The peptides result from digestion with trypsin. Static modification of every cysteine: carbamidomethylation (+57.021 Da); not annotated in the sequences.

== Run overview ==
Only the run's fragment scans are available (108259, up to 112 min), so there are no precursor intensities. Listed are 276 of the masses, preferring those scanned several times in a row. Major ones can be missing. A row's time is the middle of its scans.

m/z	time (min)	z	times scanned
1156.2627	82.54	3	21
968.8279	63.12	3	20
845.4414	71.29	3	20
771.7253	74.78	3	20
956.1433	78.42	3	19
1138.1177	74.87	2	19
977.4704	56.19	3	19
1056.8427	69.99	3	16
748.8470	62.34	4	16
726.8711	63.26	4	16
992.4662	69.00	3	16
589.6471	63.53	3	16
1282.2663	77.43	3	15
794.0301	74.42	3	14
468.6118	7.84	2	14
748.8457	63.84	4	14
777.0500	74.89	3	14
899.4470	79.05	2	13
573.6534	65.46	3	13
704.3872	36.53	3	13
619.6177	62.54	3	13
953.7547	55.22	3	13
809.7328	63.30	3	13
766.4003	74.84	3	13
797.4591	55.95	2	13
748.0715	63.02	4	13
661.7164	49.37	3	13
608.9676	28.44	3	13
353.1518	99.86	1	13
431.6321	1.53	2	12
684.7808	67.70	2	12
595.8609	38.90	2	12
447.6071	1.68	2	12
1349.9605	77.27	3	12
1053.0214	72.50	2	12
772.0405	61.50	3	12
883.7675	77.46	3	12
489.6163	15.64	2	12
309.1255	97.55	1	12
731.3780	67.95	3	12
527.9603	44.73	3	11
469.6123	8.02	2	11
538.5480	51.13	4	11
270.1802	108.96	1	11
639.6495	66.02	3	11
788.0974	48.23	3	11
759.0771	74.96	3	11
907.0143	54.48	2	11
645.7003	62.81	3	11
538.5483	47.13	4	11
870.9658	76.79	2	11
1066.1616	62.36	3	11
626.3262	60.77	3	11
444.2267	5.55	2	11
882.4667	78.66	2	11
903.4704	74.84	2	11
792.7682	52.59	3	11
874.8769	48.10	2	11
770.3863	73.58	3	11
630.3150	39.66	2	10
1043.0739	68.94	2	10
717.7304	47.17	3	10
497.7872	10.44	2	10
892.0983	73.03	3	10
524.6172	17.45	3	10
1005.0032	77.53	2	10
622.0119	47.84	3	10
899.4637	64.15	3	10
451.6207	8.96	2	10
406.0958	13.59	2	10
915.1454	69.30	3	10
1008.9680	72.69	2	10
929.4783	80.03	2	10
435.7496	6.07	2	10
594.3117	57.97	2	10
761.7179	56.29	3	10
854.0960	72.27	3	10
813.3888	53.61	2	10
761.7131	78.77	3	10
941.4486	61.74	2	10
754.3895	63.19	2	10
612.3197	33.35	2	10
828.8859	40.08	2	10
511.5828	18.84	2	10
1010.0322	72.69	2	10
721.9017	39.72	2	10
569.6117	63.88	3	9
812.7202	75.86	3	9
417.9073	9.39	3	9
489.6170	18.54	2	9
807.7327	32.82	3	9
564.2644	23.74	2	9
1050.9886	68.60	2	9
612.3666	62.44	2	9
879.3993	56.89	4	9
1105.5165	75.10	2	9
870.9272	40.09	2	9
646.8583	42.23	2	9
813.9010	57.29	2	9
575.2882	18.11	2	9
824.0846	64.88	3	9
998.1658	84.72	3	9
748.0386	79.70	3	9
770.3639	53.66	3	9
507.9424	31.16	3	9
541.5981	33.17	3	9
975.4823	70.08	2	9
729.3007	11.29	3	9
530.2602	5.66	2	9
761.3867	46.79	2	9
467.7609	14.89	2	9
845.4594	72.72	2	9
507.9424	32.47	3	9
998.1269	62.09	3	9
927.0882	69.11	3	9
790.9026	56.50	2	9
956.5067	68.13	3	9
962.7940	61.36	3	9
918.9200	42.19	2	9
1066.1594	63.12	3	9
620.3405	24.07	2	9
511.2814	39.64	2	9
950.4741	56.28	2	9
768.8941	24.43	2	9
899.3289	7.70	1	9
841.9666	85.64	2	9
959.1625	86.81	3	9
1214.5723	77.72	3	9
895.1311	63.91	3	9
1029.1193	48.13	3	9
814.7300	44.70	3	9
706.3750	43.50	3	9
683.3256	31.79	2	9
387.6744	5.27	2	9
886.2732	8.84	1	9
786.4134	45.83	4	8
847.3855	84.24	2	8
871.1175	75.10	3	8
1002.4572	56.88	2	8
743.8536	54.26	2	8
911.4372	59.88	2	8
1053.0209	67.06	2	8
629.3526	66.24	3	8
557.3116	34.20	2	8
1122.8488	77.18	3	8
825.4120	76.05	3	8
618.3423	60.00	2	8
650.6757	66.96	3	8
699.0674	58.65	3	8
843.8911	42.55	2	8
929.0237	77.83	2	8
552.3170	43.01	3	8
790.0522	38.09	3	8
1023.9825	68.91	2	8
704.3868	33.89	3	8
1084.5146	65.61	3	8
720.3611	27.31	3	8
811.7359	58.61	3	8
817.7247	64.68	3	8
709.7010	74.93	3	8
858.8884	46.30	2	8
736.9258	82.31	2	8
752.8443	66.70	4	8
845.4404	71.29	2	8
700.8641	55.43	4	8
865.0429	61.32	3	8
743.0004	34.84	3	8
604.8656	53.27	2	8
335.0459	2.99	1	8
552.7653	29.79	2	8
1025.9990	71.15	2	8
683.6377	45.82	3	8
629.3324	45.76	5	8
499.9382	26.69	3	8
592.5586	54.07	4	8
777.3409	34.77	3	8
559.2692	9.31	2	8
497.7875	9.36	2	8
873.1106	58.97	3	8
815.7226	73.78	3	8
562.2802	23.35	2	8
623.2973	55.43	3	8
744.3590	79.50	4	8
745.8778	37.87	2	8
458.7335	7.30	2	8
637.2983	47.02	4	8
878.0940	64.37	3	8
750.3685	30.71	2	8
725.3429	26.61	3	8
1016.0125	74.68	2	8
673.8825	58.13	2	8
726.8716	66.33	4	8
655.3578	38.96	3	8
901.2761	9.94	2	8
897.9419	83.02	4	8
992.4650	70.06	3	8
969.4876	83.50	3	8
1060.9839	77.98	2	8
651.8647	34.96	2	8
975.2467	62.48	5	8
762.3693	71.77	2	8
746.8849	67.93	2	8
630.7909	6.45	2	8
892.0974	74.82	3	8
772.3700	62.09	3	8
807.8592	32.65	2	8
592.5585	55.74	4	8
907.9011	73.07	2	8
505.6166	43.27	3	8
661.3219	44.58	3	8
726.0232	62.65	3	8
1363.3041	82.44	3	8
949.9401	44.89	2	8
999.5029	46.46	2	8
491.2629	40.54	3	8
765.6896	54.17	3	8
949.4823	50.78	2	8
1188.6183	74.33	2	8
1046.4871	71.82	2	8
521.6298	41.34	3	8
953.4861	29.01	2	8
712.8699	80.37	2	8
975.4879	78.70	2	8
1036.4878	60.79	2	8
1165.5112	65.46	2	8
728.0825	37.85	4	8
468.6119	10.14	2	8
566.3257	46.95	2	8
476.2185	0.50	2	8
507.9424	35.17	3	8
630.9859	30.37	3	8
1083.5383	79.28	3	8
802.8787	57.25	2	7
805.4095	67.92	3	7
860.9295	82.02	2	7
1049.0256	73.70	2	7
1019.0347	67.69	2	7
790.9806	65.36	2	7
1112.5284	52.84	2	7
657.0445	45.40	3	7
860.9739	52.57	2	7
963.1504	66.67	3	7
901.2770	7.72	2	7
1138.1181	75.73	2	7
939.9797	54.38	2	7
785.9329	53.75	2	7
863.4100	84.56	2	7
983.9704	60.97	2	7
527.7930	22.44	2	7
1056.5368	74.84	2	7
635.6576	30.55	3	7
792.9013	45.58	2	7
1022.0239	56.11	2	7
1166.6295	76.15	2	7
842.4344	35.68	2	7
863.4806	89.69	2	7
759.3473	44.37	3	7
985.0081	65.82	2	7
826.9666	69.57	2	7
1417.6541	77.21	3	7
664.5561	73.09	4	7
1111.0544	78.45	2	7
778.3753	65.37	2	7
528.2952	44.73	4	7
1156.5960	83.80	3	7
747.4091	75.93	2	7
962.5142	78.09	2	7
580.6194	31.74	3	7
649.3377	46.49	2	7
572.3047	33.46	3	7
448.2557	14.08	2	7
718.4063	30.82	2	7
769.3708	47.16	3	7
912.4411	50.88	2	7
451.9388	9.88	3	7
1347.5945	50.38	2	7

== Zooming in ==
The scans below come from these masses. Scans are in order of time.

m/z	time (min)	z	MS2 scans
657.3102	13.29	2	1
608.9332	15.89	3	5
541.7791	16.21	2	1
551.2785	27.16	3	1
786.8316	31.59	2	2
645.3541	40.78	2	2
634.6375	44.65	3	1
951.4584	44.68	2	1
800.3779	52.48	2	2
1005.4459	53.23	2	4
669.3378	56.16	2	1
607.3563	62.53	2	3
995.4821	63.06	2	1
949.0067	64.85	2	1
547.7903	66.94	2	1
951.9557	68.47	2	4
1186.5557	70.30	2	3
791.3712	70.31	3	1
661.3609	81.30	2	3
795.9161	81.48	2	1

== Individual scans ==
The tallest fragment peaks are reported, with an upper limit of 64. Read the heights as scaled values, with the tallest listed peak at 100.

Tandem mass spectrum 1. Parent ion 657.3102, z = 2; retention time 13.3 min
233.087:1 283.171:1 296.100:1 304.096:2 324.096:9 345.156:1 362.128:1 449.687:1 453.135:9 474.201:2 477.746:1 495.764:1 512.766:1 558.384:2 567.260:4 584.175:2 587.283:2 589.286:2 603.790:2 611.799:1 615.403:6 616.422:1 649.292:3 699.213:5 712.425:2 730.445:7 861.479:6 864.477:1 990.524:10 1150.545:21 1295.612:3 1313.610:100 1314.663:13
Likeliest peptide: YCELRDSDKK [toss-up, 40%]
Assigned peaks: 324.096 -> b2, 453.135 -> b3, 495.764 -> y8++, 567.260 -> y9-NH3++, 861.479 -> y7, 990.524 -> y8, 1150.545 -> y9, 1313.610 -> parent

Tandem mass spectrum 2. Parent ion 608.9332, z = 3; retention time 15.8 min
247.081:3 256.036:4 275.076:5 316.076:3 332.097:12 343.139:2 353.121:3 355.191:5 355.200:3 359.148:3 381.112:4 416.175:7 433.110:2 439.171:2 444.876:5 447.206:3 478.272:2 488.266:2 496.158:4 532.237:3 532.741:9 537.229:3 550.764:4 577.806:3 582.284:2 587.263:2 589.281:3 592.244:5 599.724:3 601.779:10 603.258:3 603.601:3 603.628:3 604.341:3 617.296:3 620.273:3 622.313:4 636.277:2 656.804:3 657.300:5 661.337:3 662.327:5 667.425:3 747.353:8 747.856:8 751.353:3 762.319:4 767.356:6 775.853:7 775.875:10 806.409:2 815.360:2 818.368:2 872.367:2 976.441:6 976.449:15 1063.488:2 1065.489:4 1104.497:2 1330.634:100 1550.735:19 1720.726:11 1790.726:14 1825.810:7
Likeliest peptide: NCGYPGISPEECASRK [very likely, 90%]
Assigned peaks: 275.076 -> b2, 332.097 -> b3, 532.237 -> y9++, 603.258 -> parent-NH3+++, 617.296 -> y11++, 657.300 -> y12-NH3++, 747.353 -> y13++, 747.856 -> y13++ isotope, 762.319 -> b7, 767.356 -> y14-NH3++, 775.875 -> y14++, 976.449 -> y8, 1063.488 -> y9, 1330.634 -> y12, 1550.735 -> y14

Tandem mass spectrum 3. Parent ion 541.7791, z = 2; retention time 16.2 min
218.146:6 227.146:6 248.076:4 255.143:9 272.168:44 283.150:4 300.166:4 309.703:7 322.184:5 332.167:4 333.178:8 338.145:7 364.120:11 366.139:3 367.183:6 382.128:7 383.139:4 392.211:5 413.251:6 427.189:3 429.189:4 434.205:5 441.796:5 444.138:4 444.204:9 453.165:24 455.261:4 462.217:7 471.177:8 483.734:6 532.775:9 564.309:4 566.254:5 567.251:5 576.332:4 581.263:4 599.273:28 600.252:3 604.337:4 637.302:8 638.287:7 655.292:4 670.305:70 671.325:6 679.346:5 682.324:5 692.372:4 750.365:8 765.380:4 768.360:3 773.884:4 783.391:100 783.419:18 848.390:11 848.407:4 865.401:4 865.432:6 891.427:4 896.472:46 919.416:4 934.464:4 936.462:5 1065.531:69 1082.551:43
Likeliest peptide: WLIAHEDAK [near certain, 99%]
Assigned peaks: 218.146 -> y2, 272.168 -> a2, 300.166 -> b2, 322.184 -> internal IAH, 333.178 -> y3, 338.145 -> internal AHE, 413.251 -> b3, 444.204 -> y4-H2O, 462.217 -> y4, 532.775 -> parent-H2O++, 581.263 -> y5-H2O, 599.273 -> y5, 670.305 -> y6, 765.380 -> y7-H2O, 783.391 -> y7, 865.432 -> b7, 896.472 -> y8, 936.462 -> b8, 1082.551 -> parent

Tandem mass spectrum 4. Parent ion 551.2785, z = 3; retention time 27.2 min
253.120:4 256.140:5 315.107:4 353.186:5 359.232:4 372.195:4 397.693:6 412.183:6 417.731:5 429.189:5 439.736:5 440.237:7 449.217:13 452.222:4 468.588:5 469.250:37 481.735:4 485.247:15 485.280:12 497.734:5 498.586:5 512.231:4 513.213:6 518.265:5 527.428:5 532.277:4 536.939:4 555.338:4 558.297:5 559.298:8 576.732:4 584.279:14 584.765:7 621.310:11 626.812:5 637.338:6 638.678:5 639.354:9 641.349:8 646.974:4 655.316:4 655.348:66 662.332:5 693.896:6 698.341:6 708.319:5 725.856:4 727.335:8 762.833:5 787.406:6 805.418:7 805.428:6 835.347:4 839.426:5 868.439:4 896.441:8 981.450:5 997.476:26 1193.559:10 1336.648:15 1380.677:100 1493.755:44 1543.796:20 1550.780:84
Likeliest peptide: TGIGRPGPCTPWGKPA [near certain, 99%]
Assigned peaks: 315.107 -> internal GPC, 469.250 -> internal PWGK, 485.280 -> b5, 558.297 -> y5, 584.279 -> y11++, 639.354 -> b7, 655.348 -> y6, 662.332 -> y12++, 868.439 -> a9, 896.441 -> b9, 997.476 -> b10, 1380.677 -> y13, 1493.755 -> y14, 1550.780 -> y15

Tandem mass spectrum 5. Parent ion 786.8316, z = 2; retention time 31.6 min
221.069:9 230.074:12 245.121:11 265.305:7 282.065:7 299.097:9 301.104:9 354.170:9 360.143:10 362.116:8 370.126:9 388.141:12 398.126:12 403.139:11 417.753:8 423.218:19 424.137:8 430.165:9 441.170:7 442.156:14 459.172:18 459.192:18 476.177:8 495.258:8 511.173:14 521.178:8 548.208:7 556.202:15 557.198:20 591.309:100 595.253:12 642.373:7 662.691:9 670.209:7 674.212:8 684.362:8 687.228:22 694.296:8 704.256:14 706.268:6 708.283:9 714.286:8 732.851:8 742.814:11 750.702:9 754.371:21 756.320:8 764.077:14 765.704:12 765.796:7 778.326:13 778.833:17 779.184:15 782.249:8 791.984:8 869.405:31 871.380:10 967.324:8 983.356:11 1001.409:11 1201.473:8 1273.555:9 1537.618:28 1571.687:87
Likeliest peptide: ADNSANMDYPAFEK [very likely, 90%]
Assigned peaks: 370.126 -> b4-H2O, 388.141 -> b4, 423.218 -> y3, 441.170 -> b5-H2O, 442.156 -> b5-NH3, 459.192 -> b5, 556.202 -> b6-NH3, 591.309 -> y5, 687.228 -> b7-NH3, 704.256 -> b7, 742.814 -> y13-NH3++, 754.371 -> y6, 778.326 -> parent-NH3++, 778.833 -> parent-NH3++ isotope, 869.405 -> y7

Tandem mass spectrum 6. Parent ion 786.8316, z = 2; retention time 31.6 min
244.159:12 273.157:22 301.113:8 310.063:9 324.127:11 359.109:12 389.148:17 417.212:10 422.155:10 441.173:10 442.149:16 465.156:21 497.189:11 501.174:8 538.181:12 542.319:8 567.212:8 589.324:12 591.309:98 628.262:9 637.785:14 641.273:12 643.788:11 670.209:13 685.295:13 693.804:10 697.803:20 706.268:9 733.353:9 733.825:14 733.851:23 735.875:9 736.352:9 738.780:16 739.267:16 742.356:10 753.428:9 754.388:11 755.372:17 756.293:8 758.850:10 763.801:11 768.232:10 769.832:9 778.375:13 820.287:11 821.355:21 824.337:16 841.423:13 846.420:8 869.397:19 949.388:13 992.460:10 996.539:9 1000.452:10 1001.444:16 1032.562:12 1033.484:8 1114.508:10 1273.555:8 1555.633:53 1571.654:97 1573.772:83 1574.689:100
Same precursor as scan 5 and at about the same time. The peaks in common include that scan's y5, y6 and y7.
Likeliest peptide: ADNSANMDYPAFEK [near certain, 99%]
Assigned peaks: 301.113 -> b3, 441.173 -> b5-H2O, 442.149 -> b5-NH3, 591.309 -> y5, 628.262 -> y11-NH3++, 685.295 -> y12-NH3++, 693.804 -> y12++, 736.352 -> y6-H2O, 754.388 -> y6, 869.397 -> y7, 1000.452 -> y8, 1114.508 -> y9

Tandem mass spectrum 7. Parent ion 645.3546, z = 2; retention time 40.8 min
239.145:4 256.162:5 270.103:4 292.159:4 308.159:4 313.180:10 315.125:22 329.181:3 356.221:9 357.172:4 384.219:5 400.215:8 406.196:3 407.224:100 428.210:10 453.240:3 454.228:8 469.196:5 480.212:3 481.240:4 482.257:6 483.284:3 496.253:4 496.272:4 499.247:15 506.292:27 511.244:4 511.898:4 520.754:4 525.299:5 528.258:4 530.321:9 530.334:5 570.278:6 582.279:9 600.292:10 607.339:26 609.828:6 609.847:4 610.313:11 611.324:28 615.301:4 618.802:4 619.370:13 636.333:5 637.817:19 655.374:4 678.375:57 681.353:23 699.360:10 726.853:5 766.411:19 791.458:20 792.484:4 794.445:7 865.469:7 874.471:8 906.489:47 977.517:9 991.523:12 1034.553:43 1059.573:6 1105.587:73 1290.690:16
Likeliest peptide: ALAGADIATVPYK [near certain, 99%]
Assigned peaks: 256.162 -> b3, 313.180 -> b4, 315.125 -> internal AGAD, 357.172 -> internal GADI, 384.219 -> b5, 407.224 -> y3, 481.240 -> b6-H2O, 499.247 -> b6, 506.292 -> y4, 607.339 -> y5, 609.828 -> y12++, 678.375 -> y6, 766.411 -> b9-H2O, 791.458 -> y7, 865.469 -> b10-H2O, 906.489 -> y8, 977.517 -> y9, 1034.553 -> y10, 1105.587 -> y11

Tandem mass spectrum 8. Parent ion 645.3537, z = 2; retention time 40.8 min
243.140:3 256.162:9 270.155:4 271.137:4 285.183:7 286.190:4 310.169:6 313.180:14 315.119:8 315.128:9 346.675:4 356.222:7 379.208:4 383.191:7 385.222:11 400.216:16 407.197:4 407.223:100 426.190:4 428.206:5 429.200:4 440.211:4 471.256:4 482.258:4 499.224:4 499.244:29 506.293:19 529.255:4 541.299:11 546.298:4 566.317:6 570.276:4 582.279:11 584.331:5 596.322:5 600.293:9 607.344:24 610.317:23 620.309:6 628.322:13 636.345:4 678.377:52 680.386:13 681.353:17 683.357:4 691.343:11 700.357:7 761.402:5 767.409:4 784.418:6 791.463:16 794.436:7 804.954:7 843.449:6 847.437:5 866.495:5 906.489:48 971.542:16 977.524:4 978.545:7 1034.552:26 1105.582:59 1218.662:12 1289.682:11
The same precursor as scan 7 and at about the same time. The peaks in common include that scan's y4, y5, y6, y7, y8, y9, y10 and y11.
Likeliest peptide: ALAGADIATVPYK [near certain, 99%]
Assigned peaks: 256.162 -> b3, 310.169 -> y2, 313.180 -> b4, 315.128 -> internal AGAD, 407.223 -> y3, 471.256 -> a6, 499.244 -> b6, 506.293 -> y4, 607.344 -> y5, 636.345 -> parent-H2O++, 678.377 -> y6, 683.357 -> b8, 784.418 -> b9, 791.463 -> y7, 906.489 -> y8, 977.524 -> y9, 1034.552 -> y10, 1105.582 -> y11, 1218.662 -> y12

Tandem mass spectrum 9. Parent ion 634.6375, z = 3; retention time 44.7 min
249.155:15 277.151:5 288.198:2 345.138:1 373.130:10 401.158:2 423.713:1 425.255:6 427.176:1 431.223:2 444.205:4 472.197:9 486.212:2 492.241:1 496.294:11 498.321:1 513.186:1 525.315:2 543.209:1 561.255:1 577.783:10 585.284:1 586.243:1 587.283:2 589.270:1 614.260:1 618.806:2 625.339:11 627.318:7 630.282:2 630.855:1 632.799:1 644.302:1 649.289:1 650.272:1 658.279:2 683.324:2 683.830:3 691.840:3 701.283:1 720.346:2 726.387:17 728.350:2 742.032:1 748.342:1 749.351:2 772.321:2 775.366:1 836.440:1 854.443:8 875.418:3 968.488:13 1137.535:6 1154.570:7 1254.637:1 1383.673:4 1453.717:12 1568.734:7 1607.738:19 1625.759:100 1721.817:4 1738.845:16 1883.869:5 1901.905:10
Likeliest peptide: YIGDAEVWNQTEAHIR [near certain, 99%]
Assigned peaks: 249.155 -> a2, 277.151 -> b2, 288.198 -> y2, 373.130 -> internal GDAE, 425.255 -> y3, 496.294 -> y4, 577.783 -> y9++, 618.806 -> y10-NH3++, 625.339 -> y5, 627.318 -> y10++, 649.289 -> b6, 683.324 -> y11-NH3++, 683.830 -> y11-NH3++ isotope, 691.840 -> y11++, 726.387 -> y6, 748.342 -> b7, 836.440 -> y7-H2O, 854.443 -> y7, 968.488 -> y8, 1137.535 -> y9-NH3, 1154.570 -> y9, 1453.717 -> y12, 1568.734 -> y13, 1607.738 -> y14-H2O, 1625.759 -> y14, 1721.817 -> y15-NH3, 1738.845 -> y15, 1901.905 -> parent

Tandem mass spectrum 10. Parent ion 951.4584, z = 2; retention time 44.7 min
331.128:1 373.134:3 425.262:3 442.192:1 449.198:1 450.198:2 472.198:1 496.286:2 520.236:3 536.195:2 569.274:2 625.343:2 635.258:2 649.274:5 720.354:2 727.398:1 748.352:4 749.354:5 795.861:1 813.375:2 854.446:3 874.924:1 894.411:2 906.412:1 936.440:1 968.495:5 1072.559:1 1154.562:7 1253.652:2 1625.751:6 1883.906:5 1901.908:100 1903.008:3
The same neutral mass as scan 9, in a different charge state and at about the same time. The peaks in common include that scan's b6, b7, y3, y5, y7, y8, y9 and y14.
Likeliest peptide: YIGDAEVWNQTEAHIR [near certain, 99%]
Assigned peaks: 373.134 -> internal GDAE, 425.262 -> y3, 449.198 -> b4, 520.236 -> b5, 569.274 -> y9-NH3++, 625.343 -> y5, 649.274 -> b6, 720.354 -> a7, 748.352 -> b7, 813.375 -> y14++, 854.446 -> y7, 968.495 -> y8, 1154.562 -> y9, 1253.652 -> y10, 1625.751 -> y14, 1901.908 -> parent

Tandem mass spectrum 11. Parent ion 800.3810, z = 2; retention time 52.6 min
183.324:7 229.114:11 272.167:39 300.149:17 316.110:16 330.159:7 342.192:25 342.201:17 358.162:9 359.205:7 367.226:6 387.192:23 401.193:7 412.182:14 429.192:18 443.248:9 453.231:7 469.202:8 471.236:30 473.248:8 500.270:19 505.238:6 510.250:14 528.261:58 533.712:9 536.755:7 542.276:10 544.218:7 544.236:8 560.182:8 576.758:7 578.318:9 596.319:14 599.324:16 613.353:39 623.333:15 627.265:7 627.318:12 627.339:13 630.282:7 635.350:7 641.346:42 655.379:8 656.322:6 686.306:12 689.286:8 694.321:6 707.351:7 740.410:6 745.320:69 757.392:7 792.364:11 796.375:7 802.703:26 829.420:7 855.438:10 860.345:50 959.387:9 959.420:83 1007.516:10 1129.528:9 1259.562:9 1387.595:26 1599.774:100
Likeliest peptide: LVEEGIVDGWDDPR [near certain, 99%]
Assigned peaks: 272.167 -> y2, 316.110 -> internal EEG, 342.201 -> b3, 387.192 -> y3, 429.192 -> internal EEGI, 443.248 -> a4, 453.231 -> b4-H2O, 471.236 -> b4, 500.270 -> a5, 510.250 -> b5-H2O, 528.261 -> b5, 536.755 -> y9++, 613.353 -> a6, 623.333 -> b6-H2O, 641.346 -> b6, 694.321 -> y12++, 740.410 -> b7, 745.320 -> y6, 855.438 -> b8, 860.345 -> y7, 959.420 -> y8, 1129.528 -> y10, 1387.595 -> y12

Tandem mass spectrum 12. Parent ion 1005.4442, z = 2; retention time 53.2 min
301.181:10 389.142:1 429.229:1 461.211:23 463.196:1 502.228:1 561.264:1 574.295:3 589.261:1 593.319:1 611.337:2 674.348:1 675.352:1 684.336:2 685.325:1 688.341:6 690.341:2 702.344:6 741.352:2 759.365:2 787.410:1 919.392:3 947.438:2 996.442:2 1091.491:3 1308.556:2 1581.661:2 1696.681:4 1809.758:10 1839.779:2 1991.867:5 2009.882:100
Likeliest peptide: unknown

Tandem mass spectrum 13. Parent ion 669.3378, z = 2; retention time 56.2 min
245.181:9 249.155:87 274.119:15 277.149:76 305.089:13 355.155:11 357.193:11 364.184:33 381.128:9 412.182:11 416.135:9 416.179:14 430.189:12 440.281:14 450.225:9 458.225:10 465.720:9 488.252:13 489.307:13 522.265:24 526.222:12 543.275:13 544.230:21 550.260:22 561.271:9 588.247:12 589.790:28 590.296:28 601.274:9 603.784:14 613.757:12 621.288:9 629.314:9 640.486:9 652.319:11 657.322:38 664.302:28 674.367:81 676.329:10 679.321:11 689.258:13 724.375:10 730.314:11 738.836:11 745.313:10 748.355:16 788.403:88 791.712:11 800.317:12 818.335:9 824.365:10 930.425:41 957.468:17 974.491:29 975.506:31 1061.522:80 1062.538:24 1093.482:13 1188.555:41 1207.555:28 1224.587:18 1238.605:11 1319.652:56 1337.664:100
Likeliest peptide: LYSWNGEDKLI [near certain, 99%]
Assigned peaks: 245.181 -> y2, 249.155 -> a2, 277.149 -> b2, 364.184 -> b3, 416.135 -> internal NGED, 430.189 -> internal GEDK, 522.265 -> y9-H2O++, 550.260 -> b4, 603.784 -> b10++, 664.302 -> b5, 674.367 -> y6, 788.403 -> y7, 957.468 -> y8-NH3, 974.491 -> y8, 1061.522 -> y9, 1093.482 -> b9, 1188.555 -> b10-H2O, 1207.555 -> y10-NH3, 1224.587 -> y10, 1337.664 -> parent

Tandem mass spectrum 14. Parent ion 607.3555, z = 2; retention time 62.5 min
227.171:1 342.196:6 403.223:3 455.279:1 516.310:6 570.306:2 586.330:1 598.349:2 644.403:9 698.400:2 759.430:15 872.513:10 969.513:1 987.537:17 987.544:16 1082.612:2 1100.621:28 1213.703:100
Likeliest peptide: ILDLDKLLDR [near certain, 99%]
Assigned peaks: 227.171 -> b2, 342.196 -> b3, 403.223 -> y3, 455.279 -> b4, 516.310 -> y4, 570.306 -> b5, 598.349 -> parent-H2O++, 644.403 -> y5, 698.400 -> b6, 759.430 -> y6, 872.513 -> y7, 969.513 -> y8-H2O, 987.544 -> y8, 1082.612 -> y9-H2O, 1100.621 -> y9, 1213.703 -> parent

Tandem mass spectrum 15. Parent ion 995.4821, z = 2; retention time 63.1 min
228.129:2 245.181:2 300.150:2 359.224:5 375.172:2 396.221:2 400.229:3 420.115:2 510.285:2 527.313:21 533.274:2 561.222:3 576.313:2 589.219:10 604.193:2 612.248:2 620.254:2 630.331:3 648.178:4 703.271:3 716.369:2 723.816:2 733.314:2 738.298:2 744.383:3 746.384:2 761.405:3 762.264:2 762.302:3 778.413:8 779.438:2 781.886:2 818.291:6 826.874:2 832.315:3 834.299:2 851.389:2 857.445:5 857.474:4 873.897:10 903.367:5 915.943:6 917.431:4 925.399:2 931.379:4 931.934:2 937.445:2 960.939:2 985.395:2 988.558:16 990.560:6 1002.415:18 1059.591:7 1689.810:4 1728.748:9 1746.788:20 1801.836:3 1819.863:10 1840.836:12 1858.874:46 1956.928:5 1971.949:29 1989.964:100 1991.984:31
Likeliest peptide: AVEECNDLAPLHNPANLI [near certain, 99%]
Assigned peaks: 300.150 -> b3, 359.224 -> y3, 396.221 -> internal PANL, 510.285 -> y5-NH3, 527.313 -> y5, 589.219 -> b5, 630.331 -> internal PLHNPA, 703.271 -> b6, 723.816 -> b13-NH3++, 761.405 -> y7-NH3, 778.413 -> y7, 818.291 -> b7, 931.379 -> b8, 985.395 -> b9-NH3, 988.558 -> y9, 1002.415 -> b9, 1059.591 -> y10, 1728.748 -> b16-NH3, 1801.836 -> y16-H2O, 1819.863 -> y16, 1840.836 -> b17-H2O, 1858.874 -> b17, 1989.964 -> parent

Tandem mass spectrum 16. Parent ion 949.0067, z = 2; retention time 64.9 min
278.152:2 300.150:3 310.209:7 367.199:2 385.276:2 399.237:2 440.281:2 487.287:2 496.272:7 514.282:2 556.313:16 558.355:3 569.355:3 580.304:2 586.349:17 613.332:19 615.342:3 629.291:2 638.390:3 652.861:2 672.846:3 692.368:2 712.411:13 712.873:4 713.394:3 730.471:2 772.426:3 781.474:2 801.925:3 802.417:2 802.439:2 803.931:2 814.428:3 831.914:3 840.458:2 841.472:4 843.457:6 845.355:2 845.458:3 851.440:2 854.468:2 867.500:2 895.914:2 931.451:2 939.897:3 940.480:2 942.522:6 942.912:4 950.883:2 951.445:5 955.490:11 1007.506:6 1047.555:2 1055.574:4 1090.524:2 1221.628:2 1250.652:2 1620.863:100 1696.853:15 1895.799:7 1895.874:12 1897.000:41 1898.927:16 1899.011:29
Likeliest peptide: YIPVLGEAVDQVGGPQVR [near certain, 99%]
Assigned peaks: 310.209 -> internal IPV, 496.272 -> internal PVLGE, 556.313 -> y5, 586.349 -> b5, 613.332 -> y6, 712.411 -> y7, 712.873 -> y14++, 772.426 -> b7, 801.925 -> y16-H2O++, 802.417 -> y16-NH3++, 840.458 -> y8, 843.457 -> b8, 940.480 -> parent-NH3++, 942.522 -> b9, 955.490 -> y9, 1620.863 -> y16, 1897.000 -> parent

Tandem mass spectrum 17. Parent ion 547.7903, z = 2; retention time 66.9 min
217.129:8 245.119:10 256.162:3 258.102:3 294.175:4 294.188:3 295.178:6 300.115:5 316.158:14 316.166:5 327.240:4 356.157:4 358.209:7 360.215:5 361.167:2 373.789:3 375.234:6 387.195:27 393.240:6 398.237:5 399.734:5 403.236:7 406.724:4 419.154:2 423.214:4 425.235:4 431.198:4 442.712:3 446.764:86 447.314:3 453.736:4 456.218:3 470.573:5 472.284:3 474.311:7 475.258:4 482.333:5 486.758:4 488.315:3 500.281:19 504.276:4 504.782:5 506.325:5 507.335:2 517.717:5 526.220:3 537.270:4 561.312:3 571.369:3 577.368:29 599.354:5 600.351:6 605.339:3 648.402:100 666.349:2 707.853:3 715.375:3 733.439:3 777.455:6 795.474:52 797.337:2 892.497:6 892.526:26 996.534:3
Likeliest peptide: SDPFAALVFK [near certain, 99%]
Assigned peaks: 256.162 -> internal AAL, 294.175 -> y2, 300.115 -> b3, 375.234 -> y3-H2O, 393.240 -> y3, 398.237 -> y7++, 446.764 -> y8++, 488.315 -> y4-H2O, 500.281 -> internal PFAAL, 504.276 -> y9++, 506.325 -> y4, 577.368 -> y5, 648.402 -> y6, 795.474 -> y7, 892.526 -> y8

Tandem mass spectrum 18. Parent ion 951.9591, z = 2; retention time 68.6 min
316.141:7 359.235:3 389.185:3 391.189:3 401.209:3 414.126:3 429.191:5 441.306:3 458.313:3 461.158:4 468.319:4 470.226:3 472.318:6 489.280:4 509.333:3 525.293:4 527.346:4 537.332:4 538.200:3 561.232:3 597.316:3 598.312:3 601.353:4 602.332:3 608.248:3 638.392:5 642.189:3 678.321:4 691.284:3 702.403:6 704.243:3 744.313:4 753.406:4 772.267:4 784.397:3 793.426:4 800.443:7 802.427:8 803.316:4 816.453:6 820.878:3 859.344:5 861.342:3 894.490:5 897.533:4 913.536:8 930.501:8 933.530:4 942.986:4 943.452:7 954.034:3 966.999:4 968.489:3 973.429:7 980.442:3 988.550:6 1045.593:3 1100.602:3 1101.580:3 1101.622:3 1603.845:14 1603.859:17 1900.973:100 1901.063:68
Likeliest peptide: VMDDVDNALNSGAELLAR [toss-up, 60%]
Assigned peaks: 359.235 -> y3, 461.158 -> b4, 472.318 -> y4, 601.353 -> y5, 772.267 -> b7-NH3, 816.453 -> y8, 930.501 -> y9, 943.452 -> parent-NH3++, 973.429 -> b9

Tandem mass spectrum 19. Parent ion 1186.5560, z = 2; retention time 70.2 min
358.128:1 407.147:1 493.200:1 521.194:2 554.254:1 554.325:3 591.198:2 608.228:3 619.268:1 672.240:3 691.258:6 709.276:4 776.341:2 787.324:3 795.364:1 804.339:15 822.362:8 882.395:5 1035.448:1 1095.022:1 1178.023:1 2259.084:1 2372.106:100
Likeliest peptide: NAGDYSTLPDIVLMQDNSYQK [very likely, 90%]
Assigned peaks: 493.200 -> a5, 521.194 -> b5, 591.198 -> b6-NH3, 608.228 -> b6, 691.258 -> b7-H2O, 709.276 -> b7, 804.339 -> b8-H2O, 822.362 -> b8, 882.395 -> y7, 1178.023 -> parent-NH3++, 2372.106 -> parent

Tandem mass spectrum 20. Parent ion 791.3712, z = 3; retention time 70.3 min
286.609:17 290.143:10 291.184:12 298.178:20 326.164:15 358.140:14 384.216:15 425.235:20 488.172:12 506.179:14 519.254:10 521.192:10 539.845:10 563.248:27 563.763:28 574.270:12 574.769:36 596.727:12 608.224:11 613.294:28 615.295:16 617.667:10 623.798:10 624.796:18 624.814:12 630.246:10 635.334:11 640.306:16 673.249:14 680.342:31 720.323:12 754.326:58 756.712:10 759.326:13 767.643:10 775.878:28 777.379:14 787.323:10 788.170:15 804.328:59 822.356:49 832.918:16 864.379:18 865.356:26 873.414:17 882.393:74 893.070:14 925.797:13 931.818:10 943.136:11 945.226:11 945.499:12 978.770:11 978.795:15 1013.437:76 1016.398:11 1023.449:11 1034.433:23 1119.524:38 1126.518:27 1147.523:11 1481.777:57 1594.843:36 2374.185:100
The same neutral mass as scan 19, in a different charge state and at about the same time. Recurring here: that scan's b5, b6, b8 and y7.
Likeliest peptide: NAGDYSTLPDIVLMQDNSYQK [near certain, 99%]
Assigned peaks: 358.140 -> b4, 425.235 -> internal PDIV, 521.192 -> b5, 563.763 -> y9++, 608.224 -> b6, 613.294 -> y10++, 754.326 -> y6, 775.878 -> y13++, 822.356 -> b8, 864.379 -> y7-H2O, 865.356 -> y7-NH3, 882.393 -> y7, 1013.437 -> y8, 1034.433 -> b10, 1119.524 -> a11, 1126.518 -> y9, 1147.523 -> b11

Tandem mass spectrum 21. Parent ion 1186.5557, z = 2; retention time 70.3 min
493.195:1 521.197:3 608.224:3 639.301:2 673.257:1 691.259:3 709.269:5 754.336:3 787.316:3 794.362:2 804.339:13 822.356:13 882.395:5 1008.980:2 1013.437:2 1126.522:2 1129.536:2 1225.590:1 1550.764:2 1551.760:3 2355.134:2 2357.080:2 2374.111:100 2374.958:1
Same precursor as scan 19 and at about the same time. Recurring here: scan 19's b5, b6, b7, b8 and y7.
Likeliest peptide: NAGDYSTLPDIVLMQDNSYQK [near certain, 99%]
Assigned peaks: 521.197 -> b5, 608.224 -> b6, 639.301 -> y5, 691.259 -> b7-H2O, 709.269 -> b7, 754.336 -> y6, 794.362 -> a8, 804.339 -> b8-H2O, 822.356 -> b8, 882.395 -> y7, 1013.437 -> y8, 1126.522 -> y9, 1129.536 -> y20++, 1225.590 -> y10, 1550.764 -> y13, 1551.760 -> y13 isotope

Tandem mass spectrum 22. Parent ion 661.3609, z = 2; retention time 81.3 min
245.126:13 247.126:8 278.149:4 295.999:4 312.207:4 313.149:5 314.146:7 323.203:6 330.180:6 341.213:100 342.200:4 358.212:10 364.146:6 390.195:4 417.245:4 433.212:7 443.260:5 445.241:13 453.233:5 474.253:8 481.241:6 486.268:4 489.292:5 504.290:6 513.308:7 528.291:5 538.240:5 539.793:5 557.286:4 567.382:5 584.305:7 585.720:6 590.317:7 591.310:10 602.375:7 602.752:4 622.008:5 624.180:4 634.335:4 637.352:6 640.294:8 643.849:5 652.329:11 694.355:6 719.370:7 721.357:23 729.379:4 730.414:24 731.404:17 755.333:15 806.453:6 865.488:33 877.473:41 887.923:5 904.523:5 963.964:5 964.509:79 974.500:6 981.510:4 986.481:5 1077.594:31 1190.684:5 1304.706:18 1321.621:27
Likeliest peptide: MLLSFELFPPK [near certain, 99%]
Assigned peaks: 245.126 -> internal FP, 341.213 -> y3, 358.212 -> b3, 364.146 -> internal SFE, 445.241 -> b4, 474.253 -> y8-NH3++, 721.357 -> b6, 730.414 -> y6, 877.473 -> y7, 964.509 -> y8, 981.510 -> b8, 1077.594 -> y9, 1190.684 -> y10

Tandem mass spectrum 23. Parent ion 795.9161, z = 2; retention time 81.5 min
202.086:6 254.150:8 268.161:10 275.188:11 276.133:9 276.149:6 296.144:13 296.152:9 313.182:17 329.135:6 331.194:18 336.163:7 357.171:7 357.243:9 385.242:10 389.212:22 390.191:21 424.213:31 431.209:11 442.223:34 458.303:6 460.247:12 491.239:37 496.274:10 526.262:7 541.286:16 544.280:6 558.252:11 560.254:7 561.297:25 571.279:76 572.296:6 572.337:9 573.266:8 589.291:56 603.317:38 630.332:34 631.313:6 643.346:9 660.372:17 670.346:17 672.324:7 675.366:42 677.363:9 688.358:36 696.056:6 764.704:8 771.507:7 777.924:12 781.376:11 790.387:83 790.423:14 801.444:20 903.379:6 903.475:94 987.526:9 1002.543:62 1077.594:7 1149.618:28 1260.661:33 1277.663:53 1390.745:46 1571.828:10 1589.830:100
Likeliest peptide: EAIQFVLDALTNEK [near certain, 99%]
Assigned peaks: 276.133 -> internal QF, 276.149 -> y2, 296.152 -> b3-H2O, 313.182 -> internal AIQ, 389.212 -> internal IQF, 390.191 -> y3, 424.213 -> b4-H2O, 442.223 -> b4, 491.239 -> y4, 561.297 -> a5, 571.279 -> b5-H2O, 589.291 -> b5, 630.332 -> y11-H2O++, 670.346 -> b6-H2O, 675.366 -> y6, 688.358 -> b6, 790.387 -> y7, 801.444 -> b7, 903.475 -> y8, 987.526 -> b9, 1002.543 -> y9, 1149.618 -> y10, 1260.661 -> y11-NH3, 1277.663 -> y11, 1390.745 -> y12

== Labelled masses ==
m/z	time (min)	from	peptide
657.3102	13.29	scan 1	YCELRDSDKK (only a guess)
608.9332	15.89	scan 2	NCGYPGISPEECASRK
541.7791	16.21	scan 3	WLIAHEDAK
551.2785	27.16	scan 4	TGIGRPGPCTPWGKPA
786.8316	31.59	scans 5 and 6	ADNSANMDYPAFEK
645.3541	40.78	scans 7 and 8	ALAGADIATVPYK
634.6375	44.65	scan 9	YIGDAEVWNQTEAHIR
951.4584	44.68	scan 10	YIGDAEVWNQTEAHIR
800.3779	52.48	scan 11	LVEEGIVDGWDDPR
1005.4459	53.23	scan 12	unlabelled
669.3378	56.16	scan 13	LYSWNGEDKLI
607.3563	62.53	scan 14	ILDLDKLLDR
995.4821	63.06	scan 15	AVEECNDLAPLHNPANLI
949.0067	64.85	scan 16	YIPVLGEAVDQVGGPQVR
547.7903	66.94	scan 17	SDPFAALVFK
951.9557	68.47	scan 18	VMDDVDNALNSGAELLAR (uncertain)
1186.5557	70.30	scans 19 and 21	NAGDYSTLPDIVLMQDNSYQK
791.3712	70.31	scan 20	NAGDYSTLPDIVLMQDNSYQK
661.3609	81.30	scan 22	MLLSFELFPPK
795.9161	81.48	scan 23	EAIQFVLDALTNEK